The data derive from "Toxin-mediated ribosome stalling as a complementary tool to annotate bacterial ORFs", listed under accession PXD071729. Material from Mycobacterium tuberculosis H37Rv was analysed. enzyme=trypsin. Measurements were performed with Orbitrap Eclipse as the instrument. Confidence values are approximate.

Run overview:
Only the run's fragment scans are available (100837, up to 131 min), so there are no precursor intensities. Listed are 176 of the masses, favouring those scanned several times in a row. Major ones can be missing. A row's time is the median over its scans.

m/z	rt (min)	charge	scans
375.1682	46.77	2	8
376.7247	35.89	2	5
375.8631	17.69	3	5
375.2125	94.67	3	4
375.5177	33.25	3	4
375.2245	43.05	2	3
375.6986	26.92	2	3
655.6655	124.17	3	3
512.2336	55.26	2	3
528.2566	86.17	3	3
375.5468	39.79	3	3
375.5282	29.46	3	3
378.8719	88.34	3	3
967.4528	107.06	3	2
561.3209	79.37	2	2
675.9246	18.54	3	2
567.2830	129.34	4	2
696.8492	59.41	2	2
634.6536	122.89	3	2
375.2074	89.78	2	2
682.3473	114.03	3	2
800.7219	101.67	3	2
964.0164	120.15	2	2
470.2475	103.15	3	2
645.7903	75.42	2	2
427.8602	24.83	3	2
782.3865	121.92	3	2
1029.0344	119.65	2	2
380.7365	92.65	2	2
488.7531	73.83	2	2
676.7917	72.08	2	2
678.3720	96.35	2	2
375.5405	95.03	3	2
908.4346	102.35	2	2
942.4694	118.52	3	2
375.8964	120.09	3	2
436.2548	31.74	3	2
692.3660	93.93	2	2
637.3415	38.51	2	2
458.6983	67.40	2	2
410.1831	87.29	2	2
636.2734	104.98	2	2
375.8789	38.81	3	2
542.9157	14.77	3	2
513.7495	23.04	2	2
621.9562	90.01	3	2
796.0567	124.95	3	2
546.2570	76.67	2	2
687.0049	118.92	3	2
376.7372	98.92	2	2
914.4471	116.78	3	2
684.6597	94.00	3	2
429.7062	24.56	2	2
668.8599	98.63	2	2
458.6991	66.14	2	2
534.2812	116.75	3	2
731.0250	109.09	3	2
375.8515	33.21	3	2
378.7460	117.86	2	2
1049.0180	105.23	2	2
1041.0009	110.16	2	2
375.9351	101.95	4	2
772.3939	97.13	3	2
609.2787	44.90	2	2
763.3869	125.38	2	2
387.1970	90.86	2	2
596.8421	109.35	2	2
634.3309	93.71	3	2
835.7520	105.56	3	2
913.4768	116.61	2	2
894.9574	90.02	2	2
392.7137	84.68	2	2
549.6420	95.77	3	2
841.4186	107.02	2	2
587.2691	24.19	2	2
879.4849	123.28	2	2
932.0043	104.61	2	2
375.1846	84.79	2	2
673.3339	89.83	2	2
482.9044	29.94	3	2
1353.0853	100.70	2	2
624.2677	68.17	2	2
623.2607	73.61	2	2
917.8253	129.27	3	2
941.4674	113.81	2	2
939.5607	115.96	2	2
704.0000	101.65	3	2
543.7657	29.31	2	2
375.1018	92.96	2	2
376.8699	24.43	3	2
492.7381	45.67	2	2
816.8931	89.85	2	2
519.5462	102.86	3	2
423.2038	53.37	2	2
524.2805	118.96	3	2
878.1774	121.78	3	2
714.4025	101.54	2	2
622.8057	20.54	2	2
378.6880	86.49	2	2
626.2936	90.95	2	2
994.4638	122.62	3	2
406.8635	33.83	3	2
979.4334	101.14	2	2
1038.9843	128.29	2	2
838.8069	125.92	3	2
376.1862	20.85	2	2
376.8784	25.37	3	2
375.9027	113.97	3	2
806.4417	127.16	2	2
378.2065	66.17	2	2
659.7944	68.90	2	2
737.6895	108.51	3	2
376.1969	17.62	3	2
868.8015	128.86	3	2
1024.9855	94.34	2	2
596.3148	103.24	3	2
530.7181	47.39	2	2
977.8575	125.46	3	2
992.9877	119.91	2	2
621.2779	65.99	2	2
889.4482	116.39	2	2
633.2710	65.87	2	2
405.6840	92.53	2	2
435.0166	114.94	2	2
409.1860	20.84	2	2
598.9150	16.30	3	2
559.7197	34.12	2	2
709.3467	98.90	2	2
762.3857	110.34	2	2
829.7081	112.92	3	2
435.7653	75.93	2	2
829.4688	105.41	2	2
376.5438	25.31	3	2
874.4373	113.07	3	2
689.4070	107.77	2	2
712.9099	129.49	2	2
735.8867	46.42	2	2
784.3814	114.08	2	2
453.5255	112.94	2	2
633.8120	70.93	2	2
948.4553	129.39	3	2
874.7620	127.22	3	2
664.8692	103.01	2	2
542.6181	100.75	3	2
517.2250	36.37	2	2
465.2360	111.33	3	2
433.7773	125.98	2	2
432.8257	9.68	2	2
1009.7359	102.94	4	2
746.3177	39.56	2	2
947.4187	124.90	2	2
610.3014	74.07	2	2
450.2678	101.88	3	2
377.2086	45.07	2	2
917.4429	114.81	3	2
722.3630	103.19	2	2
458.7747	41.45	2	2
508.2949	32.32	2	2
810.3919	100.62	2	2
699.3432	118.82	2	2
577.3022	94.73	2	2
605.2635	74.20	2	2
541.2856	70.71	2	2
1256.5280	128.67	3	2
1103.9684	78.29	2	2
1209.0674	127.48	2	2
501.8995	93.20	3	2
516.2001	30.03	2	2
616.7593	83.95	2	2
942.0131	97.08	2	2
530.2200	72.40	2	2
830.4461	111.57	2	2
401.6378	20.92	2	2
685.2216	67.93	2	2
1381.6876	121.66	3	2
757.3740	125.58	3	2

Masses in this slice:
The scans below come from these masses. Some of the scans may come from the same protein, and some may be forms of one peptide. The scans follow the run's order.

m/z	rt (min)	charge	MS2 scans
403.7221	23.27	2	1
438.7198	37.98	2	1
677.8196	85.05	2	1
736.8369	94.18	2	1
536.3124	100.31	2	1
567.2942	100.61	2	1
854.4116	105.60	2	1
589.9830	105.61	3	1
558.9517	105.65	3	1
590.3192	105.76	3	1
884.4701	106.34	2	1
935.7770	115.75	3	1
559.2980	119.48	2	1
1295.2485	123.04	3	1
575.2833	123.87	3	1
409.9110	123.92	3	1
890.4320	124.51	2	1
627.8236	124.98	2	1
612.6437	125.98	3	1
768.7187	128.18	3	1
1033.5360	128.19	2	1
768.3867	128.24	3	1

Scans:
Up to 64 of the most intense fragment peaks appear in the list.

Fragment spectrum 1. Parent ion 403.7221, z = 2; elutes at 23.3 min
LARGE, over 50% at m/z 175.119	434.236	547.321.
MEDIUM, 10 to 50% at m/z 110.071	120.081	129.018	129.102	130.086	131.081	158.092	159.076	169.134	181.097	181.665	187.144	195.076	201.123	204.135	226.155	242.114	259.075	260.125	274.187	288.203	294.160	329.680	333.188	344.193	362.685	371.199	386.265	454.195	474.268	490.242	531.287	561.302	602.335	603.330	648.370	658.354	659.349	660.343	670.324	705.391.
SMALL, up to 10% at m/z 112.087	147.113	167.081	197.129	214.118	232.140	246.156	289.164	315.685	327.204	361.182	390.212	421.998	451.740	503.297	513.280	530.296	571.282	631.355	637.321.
Possible identities:
#1 TGTLTTGR, near certain, 99%
Peak identities:
  112.087 imm(R-NH3)
  131.081 a2
  158.092 y1-NH3
  159.076 b2
  175.119 y1
  232.140 y2
  242.114 b3-H2O
  260.125 b3
  315.685 y6-H2O²⁺
  333.188 y3
  344.193 y7-H2O²⁺
  434.236 y4
  530.296 y5-NH3
  547.321 y5
  648.370 y6
  705.391 y7

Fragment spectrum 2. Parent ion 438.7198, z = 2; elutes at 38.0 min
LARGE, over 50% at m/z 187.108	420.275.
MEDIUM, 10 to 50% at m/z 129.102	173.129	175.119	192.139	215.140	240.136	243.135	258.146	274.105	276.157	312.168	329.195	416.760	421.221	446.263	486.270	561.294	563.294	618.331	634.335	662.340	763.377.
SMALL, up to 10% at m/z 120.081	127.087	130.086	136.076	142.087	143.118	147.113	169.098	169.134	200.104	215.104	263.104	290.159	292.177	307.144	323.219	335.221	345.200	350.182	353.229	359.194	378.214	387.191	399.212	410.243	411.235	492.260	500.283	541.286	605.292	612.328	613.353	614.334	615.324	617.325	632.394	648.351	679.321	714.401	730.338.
Possible identities:
#1 DVTDGLEK, near certain, 99%
Peak identities:
  129.102 y1-H2O
  130.086 y1-NH3
  147.113 y1
  187.108 a2
  215.104 b2
  258.146 y2-H2O
  274.105 int. TDG
  276.157 y2
  387.191 int. TDGL
  446.263 y4
  561.294 y5
  662.340 y6

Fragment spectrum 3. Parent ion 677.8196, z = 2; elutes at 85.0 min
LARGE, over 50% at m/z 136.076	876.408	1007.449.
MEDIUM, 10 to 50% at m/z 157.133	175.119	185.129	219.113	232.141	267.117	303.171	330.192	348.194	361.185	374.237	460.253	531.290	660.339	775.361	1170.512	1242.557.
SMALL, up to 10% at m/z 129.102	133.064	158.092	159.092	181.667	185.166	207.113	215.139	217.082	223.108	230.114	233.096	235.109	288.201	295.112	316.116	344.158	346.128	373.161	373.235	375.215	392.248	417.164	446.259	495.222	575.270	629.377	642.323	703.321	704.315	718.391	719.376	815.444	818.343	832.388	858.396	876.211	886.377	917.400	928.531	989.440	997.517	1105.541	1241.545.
Possible identities:
#1 LAYMTDEAVEGR, near certain, 99%
Peak identities:
  136.076 imm(Y)
  157.133 a2
  158.092 y1-NH3
  175.119 y1
  185.129 b2
  207.113 int. AY-CO
  217.082 int. TD
  232.141 y2
  233.096 int. MT
  235.109 int. AY
  267.117 int. YM-CO
  295.112 int. YM
  316.116 int. DEA
  344.158 y3-NH3
  346.128 int. TDE
  348.194 b3
  361.185 y3
  417.164 int. TDEA
  460.253 y4
  495.222 y9-H2O²⁺
  531.290 y5
  642.323 y6-H2O
  660.339 y6
  775.361 y7
  858.396 y8-H2O
  876.408 y8
  989.440 y9-H2O
  1007.449 y9
  1170.512 y10
  1241.545 y11
  1242.557 y11 isotope

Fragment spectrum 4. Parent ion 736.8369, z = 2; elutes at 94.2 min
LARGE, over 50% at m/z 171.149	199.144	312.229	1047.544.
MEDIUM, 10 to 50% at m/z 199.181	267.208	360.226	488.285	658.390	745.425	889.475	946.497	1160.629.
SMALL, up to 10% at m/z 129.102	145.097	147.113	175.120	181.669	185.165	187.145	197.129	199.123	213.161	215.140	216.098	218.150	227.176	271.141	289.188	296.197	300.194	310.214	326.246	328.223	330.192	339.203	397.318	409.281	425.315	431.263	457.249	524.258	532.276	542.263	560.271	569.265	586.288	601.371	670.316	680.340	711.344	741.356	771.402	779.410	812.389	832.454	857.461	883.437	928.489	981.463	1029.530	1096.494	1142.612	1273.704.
Possible identities:
#1 TAGFDSDVFEGTAR, very likely, 90%
Peak identities:
  145.097 a2
  175.120 y1
  680.340 y6
  779.410 y7
  981.463 y9
  1096.494 y10
Apparently also in the isolation window: VVLITGGSSGIGAAAAK, 2+, precursor 736.43. Ions: y1 147.113, b2 199.144, y2 218.150, y3 289.188, b3 312.229, y4 360.226, b4 425.315, y5 431.263, y6 488.285, y7 601.371, y8 658.390, y9 745.425, y10 832.454, y11 889.475, y12 946.497, y13 1047.544, y14 1160.629

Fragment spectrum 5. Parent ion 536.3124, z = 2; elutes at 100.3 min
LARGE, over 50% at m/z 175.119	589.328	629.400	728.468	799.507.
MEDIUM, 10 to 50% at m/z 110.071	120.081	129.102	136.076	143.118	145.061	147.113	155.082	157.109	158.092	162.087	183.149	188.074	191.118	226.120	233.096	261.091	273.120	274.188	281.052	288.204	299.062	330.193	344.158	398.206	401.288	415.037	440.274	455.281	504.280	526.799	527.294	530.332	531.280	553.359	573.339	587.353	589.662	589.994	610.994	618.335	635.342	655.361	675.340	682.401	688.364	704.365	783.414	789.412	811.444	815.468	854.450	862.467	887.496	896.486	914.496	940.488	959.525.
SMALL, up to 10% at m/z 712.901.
Possible identities:
#1 SGQAVVELLR, near certain, 99%
Peak identities:
  145.061 b2
  157.109 y1-H2O
  158.092 y1-NH3
  175.119 y1
  273.120 b3
  288.204 y2
  344.158 b4
  401.288 y3
  455.281 y8-H2O²⁺
  530.332 y4
  629.400 y5
  728.468 y6
  799.507 y7
Apparently also in the isolation window: MEEELHKR, 2+, precursor 536.27. Ions: b2 261.091, y3 440.274, y4 553.359, y5 682.401, y6 811.444, y7 940.488

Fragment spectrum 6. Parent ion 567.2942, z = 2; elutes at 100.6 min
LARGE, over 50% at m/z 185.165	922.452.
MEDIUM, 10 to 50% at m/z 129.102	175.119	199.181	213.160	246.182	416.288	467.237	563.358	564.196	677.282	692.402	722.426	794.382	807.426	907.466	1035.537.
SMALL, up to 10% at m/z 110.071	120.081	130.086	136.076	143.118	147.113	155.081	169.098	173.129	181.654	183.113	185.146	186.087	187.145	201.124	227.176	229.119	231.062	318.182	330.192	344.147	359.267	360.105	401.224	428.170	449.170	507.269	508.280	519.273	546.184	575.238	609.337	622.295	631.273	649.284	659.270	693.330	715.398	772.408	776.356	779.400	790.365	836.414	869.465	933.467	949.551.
Possible identities:
#1 SLPGM(+15.99)LMAAAR, very likely, 85%
#2 SLPGMLM(+15.99)AAAR, long shot, 5%
Localization is not certain.
Peak identities, assuming the first:
  173.129 a2
  175.119 y1
  183.113 b2-H2O
  201.124 b2
  467.237 y9²⁺
  519.273 y5
  715.398 y7-CH4SO
  836.414 y8
  869.465 y9-CH4SO
  933.467 y9
Apparently also in the isolation window: VLDDEFGIVK, 2+, precursor 567.81. Ions: y1 147.113, b2 213.160, y2 246.182, y3 359.267, y4 416.288, y5 563.358, y6 692.402, y7 807.426, y8 922.452, y9 1035.537

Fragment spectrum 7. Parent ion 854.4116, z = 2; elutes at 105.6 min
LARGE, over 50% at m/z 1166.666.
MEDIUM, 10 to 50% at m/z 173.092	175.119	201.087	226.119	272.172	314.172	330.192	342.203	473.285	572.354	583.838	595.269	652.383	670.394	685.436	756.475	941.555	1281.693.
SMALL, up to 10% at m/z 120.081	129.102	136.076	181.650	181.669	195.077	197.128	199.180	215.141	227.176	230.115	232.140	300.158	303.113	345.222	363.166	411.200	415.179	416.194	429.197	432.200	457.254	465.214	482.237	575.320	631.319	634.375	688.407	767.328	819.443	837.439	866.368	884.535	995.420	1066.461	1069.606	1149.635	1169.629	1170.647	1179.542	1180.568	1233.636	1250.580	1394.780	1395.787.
Possible identities:
#1 LLC(+57.02)AALAEVGDYPC(+57.02)R, very likely, 90%
Peak identities:
  136.076 imm(Y)
  175.119 y1
  199.180 a2
  227.176 b2
  415.179 y3-NH3
  432.200 y3
  595.269 y4
  866.368 y7
  995.420 y8
  1066.461 y9
  1179.542 y10
  1250.580 y11
Apparently also in the isolation window: AEILDPQGQAIVGALGR, 2+, precursor 854.47. Ions: b2 201.087, y2 232.140, b3 314.172, y3 345.222, y5 473.285, y6 572.354, y7 685.436, y8 756.475, y9 884.535, y10 941.555, y11 1069.606, y12 1166.666, y13 1281.693, y14 1394.780

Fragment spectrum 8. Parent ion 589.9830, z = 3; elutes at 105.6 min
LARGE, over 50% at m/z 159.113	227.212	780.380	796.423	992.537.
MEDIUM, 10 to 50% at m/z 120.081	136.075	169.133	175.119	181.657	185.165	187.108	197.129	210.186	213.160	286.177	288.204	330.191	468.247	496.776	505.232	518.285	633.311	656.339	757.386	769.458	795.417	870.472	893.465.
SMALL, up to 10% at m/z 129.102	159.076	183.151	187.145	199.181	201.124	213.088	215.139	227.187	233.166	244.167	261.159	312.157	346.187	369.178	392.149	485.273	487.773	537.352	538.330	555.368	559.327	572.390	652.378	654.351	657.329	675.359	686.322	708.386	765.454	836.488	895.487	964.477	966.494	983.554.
Possible identities:
#1 MSPDVGVVLLTGNGPSPK, very likely, 90%
Peak identities:
  129.102 y1-H2O
  244.167 y2
  468.247 y5-NH3
  485.273 y5
  656.339 y7
  686.322 b7
  757.386 y8
  870.472 y9
  983.554 y10

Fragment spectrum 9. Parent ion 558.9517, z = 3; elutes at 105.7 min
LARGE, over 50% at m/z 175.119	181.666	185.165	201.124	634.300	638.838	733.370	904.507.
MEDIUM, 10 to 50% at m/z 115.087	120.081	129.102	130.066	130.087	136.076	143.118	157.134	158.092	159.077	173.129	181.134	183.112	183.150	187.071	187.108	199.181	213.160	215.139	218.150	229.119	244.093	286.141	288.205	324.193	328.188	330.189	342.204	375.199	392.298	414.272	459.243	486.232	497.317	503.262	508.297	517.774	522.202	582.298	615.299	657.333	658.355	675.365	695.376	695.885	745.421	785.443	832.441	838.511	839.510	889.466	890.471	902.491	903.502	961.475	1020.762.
Possible identities:
#1 EVIADSVEVVMQAER, near certain, 99%
Peak identities:
  158.092 y1-NH3
  175.119 y1
  201.124 a2
  229.119 b2
  324.193 b3-H2O
  328.188 int. VEV
  342.204 b3
  375.199 y3
  486.232 y4-NH3
  503.262 y4
  615.299 b6
  634.300 y5
  733.370 y6
  832.441 y7
  961.475 y8

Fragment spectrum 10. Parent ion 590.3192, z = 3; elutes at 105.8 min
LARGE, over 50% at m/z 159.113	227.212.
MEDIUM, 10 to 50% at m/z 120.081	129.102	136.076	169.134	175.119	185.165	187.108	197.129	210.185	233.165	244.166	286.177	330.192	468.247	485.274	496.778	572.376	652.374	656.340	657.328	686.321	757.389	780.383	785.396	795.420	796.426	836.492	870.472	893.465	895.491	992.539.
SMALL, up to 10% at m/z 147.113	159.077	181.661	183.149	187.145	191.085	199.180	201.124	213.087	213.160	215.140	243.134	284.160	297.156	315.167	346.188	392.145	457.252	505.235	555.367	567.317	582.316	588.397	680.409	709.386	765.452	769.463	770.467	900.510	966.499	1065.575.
Possible identities:
#1 MSPDVGVVLLTGNGPSPK with an M+1 precursor, very likely, 90%
Peak identities:
  129.102 y1-H2O
  147.113 y1
  191.085 a2
  244.166 y2
  468.247 y5-NH3
  485.274 y5
  656.340 y7
  686.321 b7
  757.389 y8
  785.396 b8
  870.472 y9

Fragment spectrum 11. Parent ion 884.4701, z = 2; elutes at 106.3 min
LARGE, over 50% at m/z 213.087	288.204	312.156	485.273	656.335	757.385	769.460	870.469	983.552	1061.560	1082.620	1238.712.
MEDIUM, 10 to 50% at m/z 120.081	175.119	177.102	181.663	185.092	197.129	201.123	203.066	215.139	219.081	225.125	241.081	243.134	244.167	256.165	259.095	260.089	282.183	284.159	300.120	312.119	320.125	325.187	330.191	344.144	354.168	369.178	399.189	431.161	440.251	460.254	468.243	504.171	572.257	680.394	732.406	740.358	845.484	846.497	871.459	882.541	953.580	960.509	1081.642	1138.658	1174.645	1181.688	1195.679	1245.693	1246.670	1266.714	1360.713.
Same neutral mass as scan 8, at another charge. Shared peaks include that scan's y2, y5, y7, y8, y9 and y10.
Possible identities:
#1 MSPDVGVVLLTGNGPSPK, near certain, 99%
Peak identities:
  219.081 b2
  244.167 y2
  256.165 int. VGV
  300.120 int. SPD
  312.156 int. PDV
  369.178 int. PDVG
  399.189 int. SPDV
  431.161 b4
  468.243 y5-NH3
  485.273 y5
  656.335 y7
  740.358 y8-NH3
  757.385 y8
  870.469 y9
  983.552 y10
  1082.620 y11
  1181.688 y12
  1238.712 y13
Apparently also in the isolation window: ELEEAGGQALPIVGDIR, 2+, precursor 883.97. Ions: y1 175.119, b2 243.134, y2 288.204, y4 460.254, b5 572.257, y7 769.460, y8 882.541, y9 953.580, y10 1081.642, y11 1138.658, y12 1195.679, y13 1266.714

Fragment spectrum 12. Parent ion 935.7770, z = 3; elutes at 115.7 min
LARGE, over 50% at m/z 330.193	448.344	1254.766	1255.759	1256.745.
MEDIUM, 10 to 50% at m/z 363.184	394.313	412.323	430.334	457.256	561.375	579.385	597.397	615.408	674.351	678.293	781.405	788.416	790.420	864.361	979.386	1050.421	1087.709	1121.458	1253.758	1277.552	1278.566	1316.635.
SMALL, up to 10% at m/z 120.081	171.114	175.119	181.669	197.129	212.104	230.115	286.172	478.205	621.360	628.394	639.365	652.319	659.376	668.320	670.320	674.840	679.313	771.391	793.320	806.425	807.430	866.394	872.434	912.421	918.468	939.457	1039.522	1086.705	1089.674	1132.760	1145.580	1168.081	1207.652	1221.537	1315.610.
Possible identities:
#1 AGTFPTVNPATEEVLGVAADADAEDMGR with an M+1 precursor, very likely, 90%
Peak identities:
  120.081 imm(F)
  175.119 y1
  212.104 b3-H2O
  230.115 b3
  363.184 y3
  478.205 y4
  674.351 b7
  678.293 y6
  793.320 y7
  864.361 y8
  939.457 b10-NH3
  979.386 y9
  1039.522 b11-H2O
  1050.421 y10
  1121.458 y11
  1277.552 y13
  1278.566 y13 isotope
  1315.610 b13

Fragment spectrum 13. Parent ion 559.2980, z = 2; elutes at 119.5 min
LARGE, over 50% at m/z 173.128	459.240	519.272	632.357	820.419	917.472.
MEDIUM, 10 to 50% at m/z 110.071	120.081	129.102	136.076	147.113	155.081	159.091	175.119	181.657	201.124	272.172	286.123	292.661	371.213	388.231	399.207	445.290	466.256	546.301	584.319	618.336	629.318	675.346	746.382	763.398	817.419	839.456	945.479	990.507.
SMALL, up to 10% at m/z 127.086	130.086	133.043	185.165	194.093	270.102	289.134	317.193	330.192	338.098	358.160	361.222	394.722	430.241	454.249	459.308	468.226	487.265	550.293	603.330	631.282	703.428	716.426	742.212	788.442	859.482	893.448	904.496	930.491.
Compared with scan 6, the neutral mass is about 15.99 Da lighter. The peaks in common include that scan's b2, y1 and y5. Shifted by that mass, divided by the ion's charge: that scan's y8 to 820.419, y9 to 917.472, y9²⁺ to 459.240.
Possible identities:
#1 SLPGMLMAAAR, near certain, 99%
Peak identities:
  127.086 int. PG-CO
  155.081 int. PG
  173.128 a2
  175.119 y1
  201.124 b2
  286.123 int. PGM
  317.193 y3
  388.231 y4
  399.207 int. LPGM
  459.240 y9²⁺
  468.226 b5-H2O
  519.272 y5
  550.293 prec-H2O²⁺
  632.357 y6
  763.398 y7
  820.419 y8
  917.472 y9

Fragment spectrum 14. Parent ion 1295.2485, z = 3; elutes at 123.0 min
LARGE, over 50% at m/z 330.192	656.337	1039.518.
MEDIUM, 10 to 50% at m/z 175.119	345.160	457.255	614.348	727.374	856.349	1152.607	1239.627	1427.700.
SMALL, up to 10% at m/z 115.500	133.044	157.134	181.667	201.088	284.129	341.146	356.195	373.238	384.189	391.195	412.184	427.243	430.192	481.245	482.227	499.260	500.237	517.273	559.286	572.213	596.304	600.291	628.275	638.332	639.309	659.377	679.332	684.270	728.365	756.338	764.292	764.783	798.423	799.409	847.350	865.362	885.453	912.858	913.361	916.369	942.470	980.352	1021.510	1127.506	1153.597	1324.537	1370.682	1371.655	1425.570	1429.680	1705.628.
Possible identities:
#1 AIC(+57.02)PGEGAC(+57.02)GGMYTANTMASAAEALGMSLPGSAAPPATDR with an M+1 precursor, very likely, 90%
Peak identities:
  133.044 imm(C(cam))
  157.134 a2
  175.119 y1
  201.088 int. AE
  341.146 int. PGEG
  345.160 b3
  384.189 int. PGSAA
  391.195 y3
  412.184 int. PGEGA
  481.245 int. PGSAAP
  482.227 int. PPATD
  559.286 y5
  572.213 int. PGEGAC(+57.02)
  628.275 b6
  638.332 y6-H2O
  639.309 y6-NH3
  656.337 y6
  727.374 y7
  756.338 b8
  798.423 y8
  885.453 y9
  916.369 b9
  942.470 y10
  1021.510 y11-H2O
  1039.518 y11
  1152.607 y12
  1239.627 y13
  1324.537 b13
  1370.682 y14
  1425.570 b14
  1427.700 y15

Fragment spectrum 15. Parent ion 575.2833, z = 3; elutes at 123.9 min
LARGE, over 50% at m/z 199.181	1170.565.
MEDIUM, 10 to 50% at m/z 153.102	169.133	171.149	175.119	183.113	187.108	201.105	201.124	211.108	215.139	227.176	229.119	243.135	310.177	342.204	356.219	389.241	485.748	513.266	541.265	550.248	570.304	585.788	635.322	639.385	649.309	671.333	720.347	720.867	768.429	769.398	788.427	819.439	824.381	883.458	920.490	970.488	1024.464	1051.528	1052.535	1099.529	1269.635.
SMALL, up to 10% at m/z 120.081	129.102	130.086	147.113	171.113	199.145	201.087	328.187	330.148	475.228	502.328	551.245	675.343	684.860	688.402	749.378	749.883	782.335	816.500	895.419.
Possible identities:
#1 DVTIIDAFEAVGAC(+57.02)SR, very likely, 85%
#2 another sequence or form, long shot, 15%
Peak identities:
  120.081 imm(F)
  175.119 y1
  187.108 a2
  550.248 y5
  649.309 y6
  720.347 y7

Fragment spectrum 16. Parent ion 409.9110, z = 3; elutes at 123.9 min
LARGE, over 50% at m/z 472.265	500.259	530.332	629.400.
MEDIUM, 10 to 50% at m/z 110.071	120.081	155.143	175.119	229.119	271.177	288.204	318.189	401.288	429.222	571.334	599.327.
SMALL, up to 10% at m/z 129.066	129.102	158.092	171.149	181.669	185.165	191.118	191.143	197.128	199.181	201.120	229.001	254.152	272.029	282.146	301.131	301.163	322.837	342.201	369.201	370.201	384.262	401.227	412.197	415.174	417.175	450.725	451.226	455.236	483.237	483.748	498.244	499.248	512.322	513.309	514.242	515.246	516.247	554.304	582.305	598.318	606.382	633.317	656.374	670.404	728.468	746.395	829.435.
Compared with scan 5, this peptide measures about 156.10 Da heavier. The peaks in common include that scan's y1, y2, y3, y4, y5 and y6. Moved by the same mass: scan 5's b2 to 301.163 (b3 here), b3 to 429.222 (b4 here), b4 to 500.259 (b5 here).
Possible identities:
#1 RSGQAVVELLR, near certain, 99%
Peak identities:
  158.092 y1-NH3
  175.119 y1
  229.119 int. VE
  271.177 y2-NH3
  288.204 y2
  301.163 b3
  342.201 int. VEL
  384.262 y3-NH3
  401.227 a4
  401.288 y3
  412.197 b4-NH3
  429.222 b4
  472.265 a5
  483.237 b5-NH3
  500.259 b5
  512.322 y4-H2O
  513.309 y4-NH3
  530.332 y4
  571.334 a6
  582.305 b6-NH3
  599.327 b6
  629.400 y5
  728.468 y6
Apparently also in the isolation window: YHNVLVEGHR, 3+, precursor 408.55. Ions: b2 301.131, y3 369.201, b3 415.174, y4 498.244, b4 514.242

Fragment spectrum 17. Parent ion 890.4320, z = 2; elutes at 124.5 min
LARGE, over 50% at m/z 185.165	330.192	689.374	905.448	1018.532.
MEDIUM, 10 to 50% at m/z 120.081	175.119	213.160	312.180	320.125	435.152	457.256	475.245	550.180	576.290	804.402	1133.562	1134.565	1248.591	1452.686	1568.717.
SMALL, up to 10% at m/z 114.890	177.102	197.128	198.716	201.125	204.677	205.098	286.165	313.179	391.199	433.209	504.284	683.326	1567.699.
Possible identities:
#1 LVDGFDDLTDITYHR, near certain, 99%
Peak identities:
  120.081 imm(F)
  175.119 y1
  177.102 int. GF-CO
  185.165 a2
  205.098 int. GF
  213.160 b2
  312.180 y2
  320.125 int. DGF
  435.152 int. DGFD
  475.245 y3
  576.290 y4
  689.374 y5
  804.402 y6
  905.448 y7
  1018.532 y8
  1133.562 y9
  1134.565 y9 isotope
  1248.591 y10
  1452.686 y12
  1567.699 y13

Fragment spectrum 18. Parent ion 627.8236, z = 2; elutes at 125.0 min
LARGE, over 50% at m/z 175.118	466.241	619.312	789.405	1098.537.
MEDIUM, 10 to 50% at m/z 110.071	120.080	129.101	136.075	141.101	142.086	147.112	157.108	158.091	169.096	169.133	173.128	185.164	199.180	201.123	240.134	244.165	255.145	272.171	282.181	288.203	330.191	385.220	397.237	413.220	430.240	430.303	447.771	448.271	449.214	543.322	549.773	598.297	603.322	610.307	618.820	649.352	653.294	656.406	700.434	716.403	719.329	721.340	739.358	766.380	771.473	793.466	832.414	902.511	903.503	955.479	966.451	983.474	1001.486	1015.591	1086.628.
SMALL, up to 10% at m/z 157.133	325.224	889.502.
Possible identities:
#1 RPPDWSPFPR, near certain, 99%
Peak identities:
  120.080 imm(F)
  157.108 y1-H2O
  158.091 y1-NH3
  175.118 y1
  255.145 y2-NH3
  272.171 y2
  449.214 b4-NH3
  466.241 b4
  549.773 y9²⁺
  603.322 y5
  618.820 prec-H2O²⁺
  619.312 prec-NH3²⁺
  721.340 b6-H2O
  739.358 b6
  789.405 y6
  955.479 a8
  966.451 b8-NH3
  983.474 b8
  1001.486 y8
  1098.537 y9
Apparently also in the isolation window: YGAGLHLIPTGR, 2+, precursor 627.85. Ions: y4 430.240, y5 543.322, y6 656.406, y7 793.466

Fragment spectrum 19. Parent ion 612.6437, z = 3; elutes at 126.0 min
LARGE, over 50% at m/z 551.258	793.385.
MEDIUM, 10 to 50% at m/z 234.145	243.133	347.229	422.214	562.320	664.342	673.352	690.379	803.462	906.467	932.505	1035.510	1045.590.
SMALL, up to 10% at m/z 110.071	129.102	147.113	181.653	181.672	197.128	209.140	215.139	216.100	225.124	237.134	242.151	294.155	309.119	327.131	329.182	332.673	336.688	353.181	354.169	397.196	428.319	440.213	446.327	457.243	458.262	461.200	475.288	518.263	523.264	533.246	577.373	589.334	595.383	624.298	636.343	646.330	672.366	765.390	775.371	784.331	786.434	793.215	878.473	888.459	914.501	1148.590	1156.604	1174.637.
Possible identities:
#1 HVMSDVDHIGGVPVVM(+15.99)K, very likely, 90%
Peak identities:
  110.071 imm(H)
  129.102 y1-H2O
  147.113 y1
  209.140 a2
  237.134 b2
  458.262 y9²⁺
  461.200 b8²⁺
  589.334 y5
  624.298 b12²⁺
  784.331 b7

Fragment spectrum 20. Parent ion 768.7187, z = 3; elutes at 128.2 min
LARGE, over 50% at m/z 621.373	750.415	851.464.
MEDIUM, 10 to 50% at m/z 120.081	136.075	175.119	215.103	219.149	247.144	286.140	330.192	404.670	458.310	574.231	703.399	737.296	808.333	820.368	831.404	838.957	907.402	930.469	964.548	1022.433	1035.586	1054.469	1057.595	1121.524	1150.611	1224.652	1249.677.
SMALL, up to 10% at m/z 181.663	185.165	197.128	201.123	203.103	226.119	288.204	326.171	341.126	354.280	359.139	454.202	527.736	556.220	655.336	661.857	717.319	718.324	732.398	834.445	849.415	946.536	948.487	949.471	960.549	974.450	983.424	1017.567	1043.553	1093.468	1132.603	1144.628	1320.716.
Possible identities:
#1 FVPTC(+57.02)SQYAVDALTEYGLLR with an M+1 precursor, near certain, 99%
Peak identities:
  120.081 imm(F)
  136.075 imm(Y)
  175.119 y1
  197.128 int. VP
  215.103 int. VD
  219.149 a2
  247.144 b2
  286.140 int. AVD
  288.204 y2
  341.126 int. PTC(+57.02)-H2O
  359.139 int. PTC(+57.02)
  458.310 y4
  574.231 int. PTC(+57.02)SQ
  621.373 y5
  732.398 y6-H2O
  737.296 int. PTC(+57.02)SQY
  750.415 y6
  820.368 b7
  834.445 y7-NH3
  851.464 y7
  946.536 y8-H2O
  964.548 y8
  983.424 b8
  1017.567 y9-H2O
  1035.586 y9
  1054.469 b9
  1132.603 y10-H2O
  1150.611 y10
  1249.677 y11
  1320.716 y12

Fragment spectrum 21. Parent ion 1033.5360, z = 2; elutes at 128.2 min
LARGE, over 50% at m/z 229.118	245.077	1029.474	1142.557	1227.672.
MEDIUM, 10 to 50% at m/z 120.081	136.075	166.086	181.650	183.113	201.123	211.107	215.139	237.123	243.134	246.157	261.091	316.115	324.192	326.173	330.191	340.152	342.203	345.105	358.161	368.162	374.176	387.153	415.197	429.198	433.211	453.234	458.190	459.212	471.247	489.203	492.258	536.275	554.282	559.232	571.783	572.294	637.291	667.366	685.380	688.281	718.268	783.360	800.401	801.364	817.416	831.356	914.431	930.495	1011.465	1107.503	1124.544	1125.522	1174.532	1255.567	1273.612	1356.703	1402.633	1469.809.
Possible identities:
#1 EVGFYIEPTVIAGLTNDAR with an M+1 precursor, very likely, 90%
Peak identities:
  120.081 imm(F)
  136.075 imm(Y)
  201.123 a2
  211.107 b2-H2O
  229.118 b2
  246.157 y2
  368.162 int. GFY
  415.197 b4-H2O
  433.211 b4
  800.401 y8-NH3
  817.416 y8
  930.495 y9
  1227.672 y12
  1356.703 y13
  1469.809 y14

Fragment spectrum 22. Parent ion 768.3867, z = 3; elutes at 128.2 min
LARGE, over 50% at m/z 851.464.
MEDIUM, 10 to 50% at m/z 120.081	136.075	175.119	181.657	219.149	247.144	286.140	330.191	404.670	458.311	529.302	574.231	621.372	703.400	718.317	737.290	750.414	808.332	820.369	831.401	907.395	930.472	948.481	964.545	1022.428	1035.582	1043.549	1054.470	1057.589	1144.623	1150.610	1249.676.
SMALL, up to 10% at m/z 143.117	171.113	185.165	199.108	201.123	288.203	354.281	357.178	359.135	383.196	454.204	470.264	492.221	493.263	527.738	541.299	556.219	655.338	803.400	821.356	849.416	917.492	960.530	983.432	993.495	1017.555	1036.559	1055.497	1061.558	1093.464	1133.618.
Possible identities:
#1 FVPTC(+57.02)SQYAVDALTEYGLLR, near certain, 99%
Peak identities:
  120.081 imm(F)
  136.075 imm(Y)
  143.117 int. AV-CO
  171.113 int. AV
  175.119 y1
  199.108 int. PT
  219.149 a2
  247.144 b2
  286.140 int. AVD
  288.203 y2
  357.178 int. AVDA
  359.135 int. PTC(+57.02)
  458.311 y4
  574.231 int. PTC(+57.02)SQ
  621.372 y5
  737.290 int. PTC(+57.02)SQY
  750.414 y6
  820.369 b7
  851.464 y7
  964.545 y8
  983.432 b8
  1035.582 y9
  1054.470 b9
  1150.610 y10
  1249.676 y11

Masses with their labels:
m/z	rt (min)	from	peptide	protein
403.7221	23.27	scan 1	TGTLTTGR	ctpA
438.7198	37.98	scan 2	DVTDGLEK	ilvD
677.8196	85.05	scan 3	LAYMTDEAVEGR	menB
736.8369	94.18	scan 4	TAGFDSDVFEGTAR	ilvD
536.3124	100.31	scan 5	SGQAVVELLR	ilvD
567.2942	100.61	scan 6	SLPGM(+15.99)LMAAAR (site uncertain)	ilvD
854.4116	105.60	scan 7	LLC(+57.02)AALAEVGDYPC(+57.02)R	Rv2851c
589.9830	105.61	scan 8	MSPDVGVVLLTGNGPSPK	menB
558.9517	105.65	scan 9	EVIADSVEVVMQAER	ilvD
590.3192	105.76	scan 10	MSPDVGVVLLTGNGPSPK with an M+1 precursor	menB
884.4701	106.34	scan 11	MSPDVGVVLLTGNGPSPK	menB
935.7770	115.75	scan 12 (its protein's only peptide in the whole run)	AGTFPTVNPATEEVLGVAADADAEDMGR with an M+1 precursor	aldA (rests on one peptide)
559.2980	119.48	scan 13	SLPGMLMAAAR	ilvD
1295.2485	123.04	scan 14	AIC(+57.02)PGEGAC(+57.02)GGMYTANTMASAAEALGMSLPGSAAPPATDR with an M+1 precursor	ilvD
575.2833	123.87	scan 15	DVTIIDAFEAVGAC(+57.02)SR	ilvD
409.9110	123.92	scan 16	RSGQAVVELLR	ilvD
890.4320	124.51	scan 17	LVDGFDDLTDITYHR	menB
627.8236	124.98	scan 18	RPPDWSPFPR	menB
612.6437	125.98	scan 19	HVMSDVDHIGGVPVVM(+15.99)K	ilvD
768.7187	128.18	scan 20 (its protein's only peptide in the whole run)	FVPTC(+57.02)SQYAVDALTEYGLLR with an M+1 precursor	Rv3922c (rests on one peptide)
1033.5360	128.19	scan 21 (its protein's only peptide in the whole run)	EVGFYIEPTVIAGLTNDAR with an M+1 precursor	aldA (rests on one peptide)
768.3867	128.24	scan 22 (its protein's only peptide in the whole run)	FVPTC(+57.02)SQYAVDALTEYGLLR	Rv3922c (rests on one peptide)

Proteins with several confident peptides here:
- Scans 2, 4, 5, 6, 9, 13, 14, 15, 16 and 19: 9 peptides of Dihydroxy-acid dehydratase (ilvD, P9WKJ5). These scans cover residues 23-30, 113-127, 140-150, 177-192, 206-245, 253-263, 332-348 and 414-427 of its 575 residues.
- Scans 3, 8, 10, 11, 17 and 18: 4 peptides of 1,4-dihydroxy-2-naphthoyl-CoA synthase (menB, P9WNP5). These scans cover residues 27-41, 78-95, 285-296 and 303-312 of its 314 residues.
- Scans 12 and 21: 2 peptides of Probable aldehyde dehydrogenase NAD dependent AldA (Aldehyde dehydrogenase [NAD+]) (aldA, I6X9R9). These scans cover residues 22-49 and 369-387 of its 489 residues.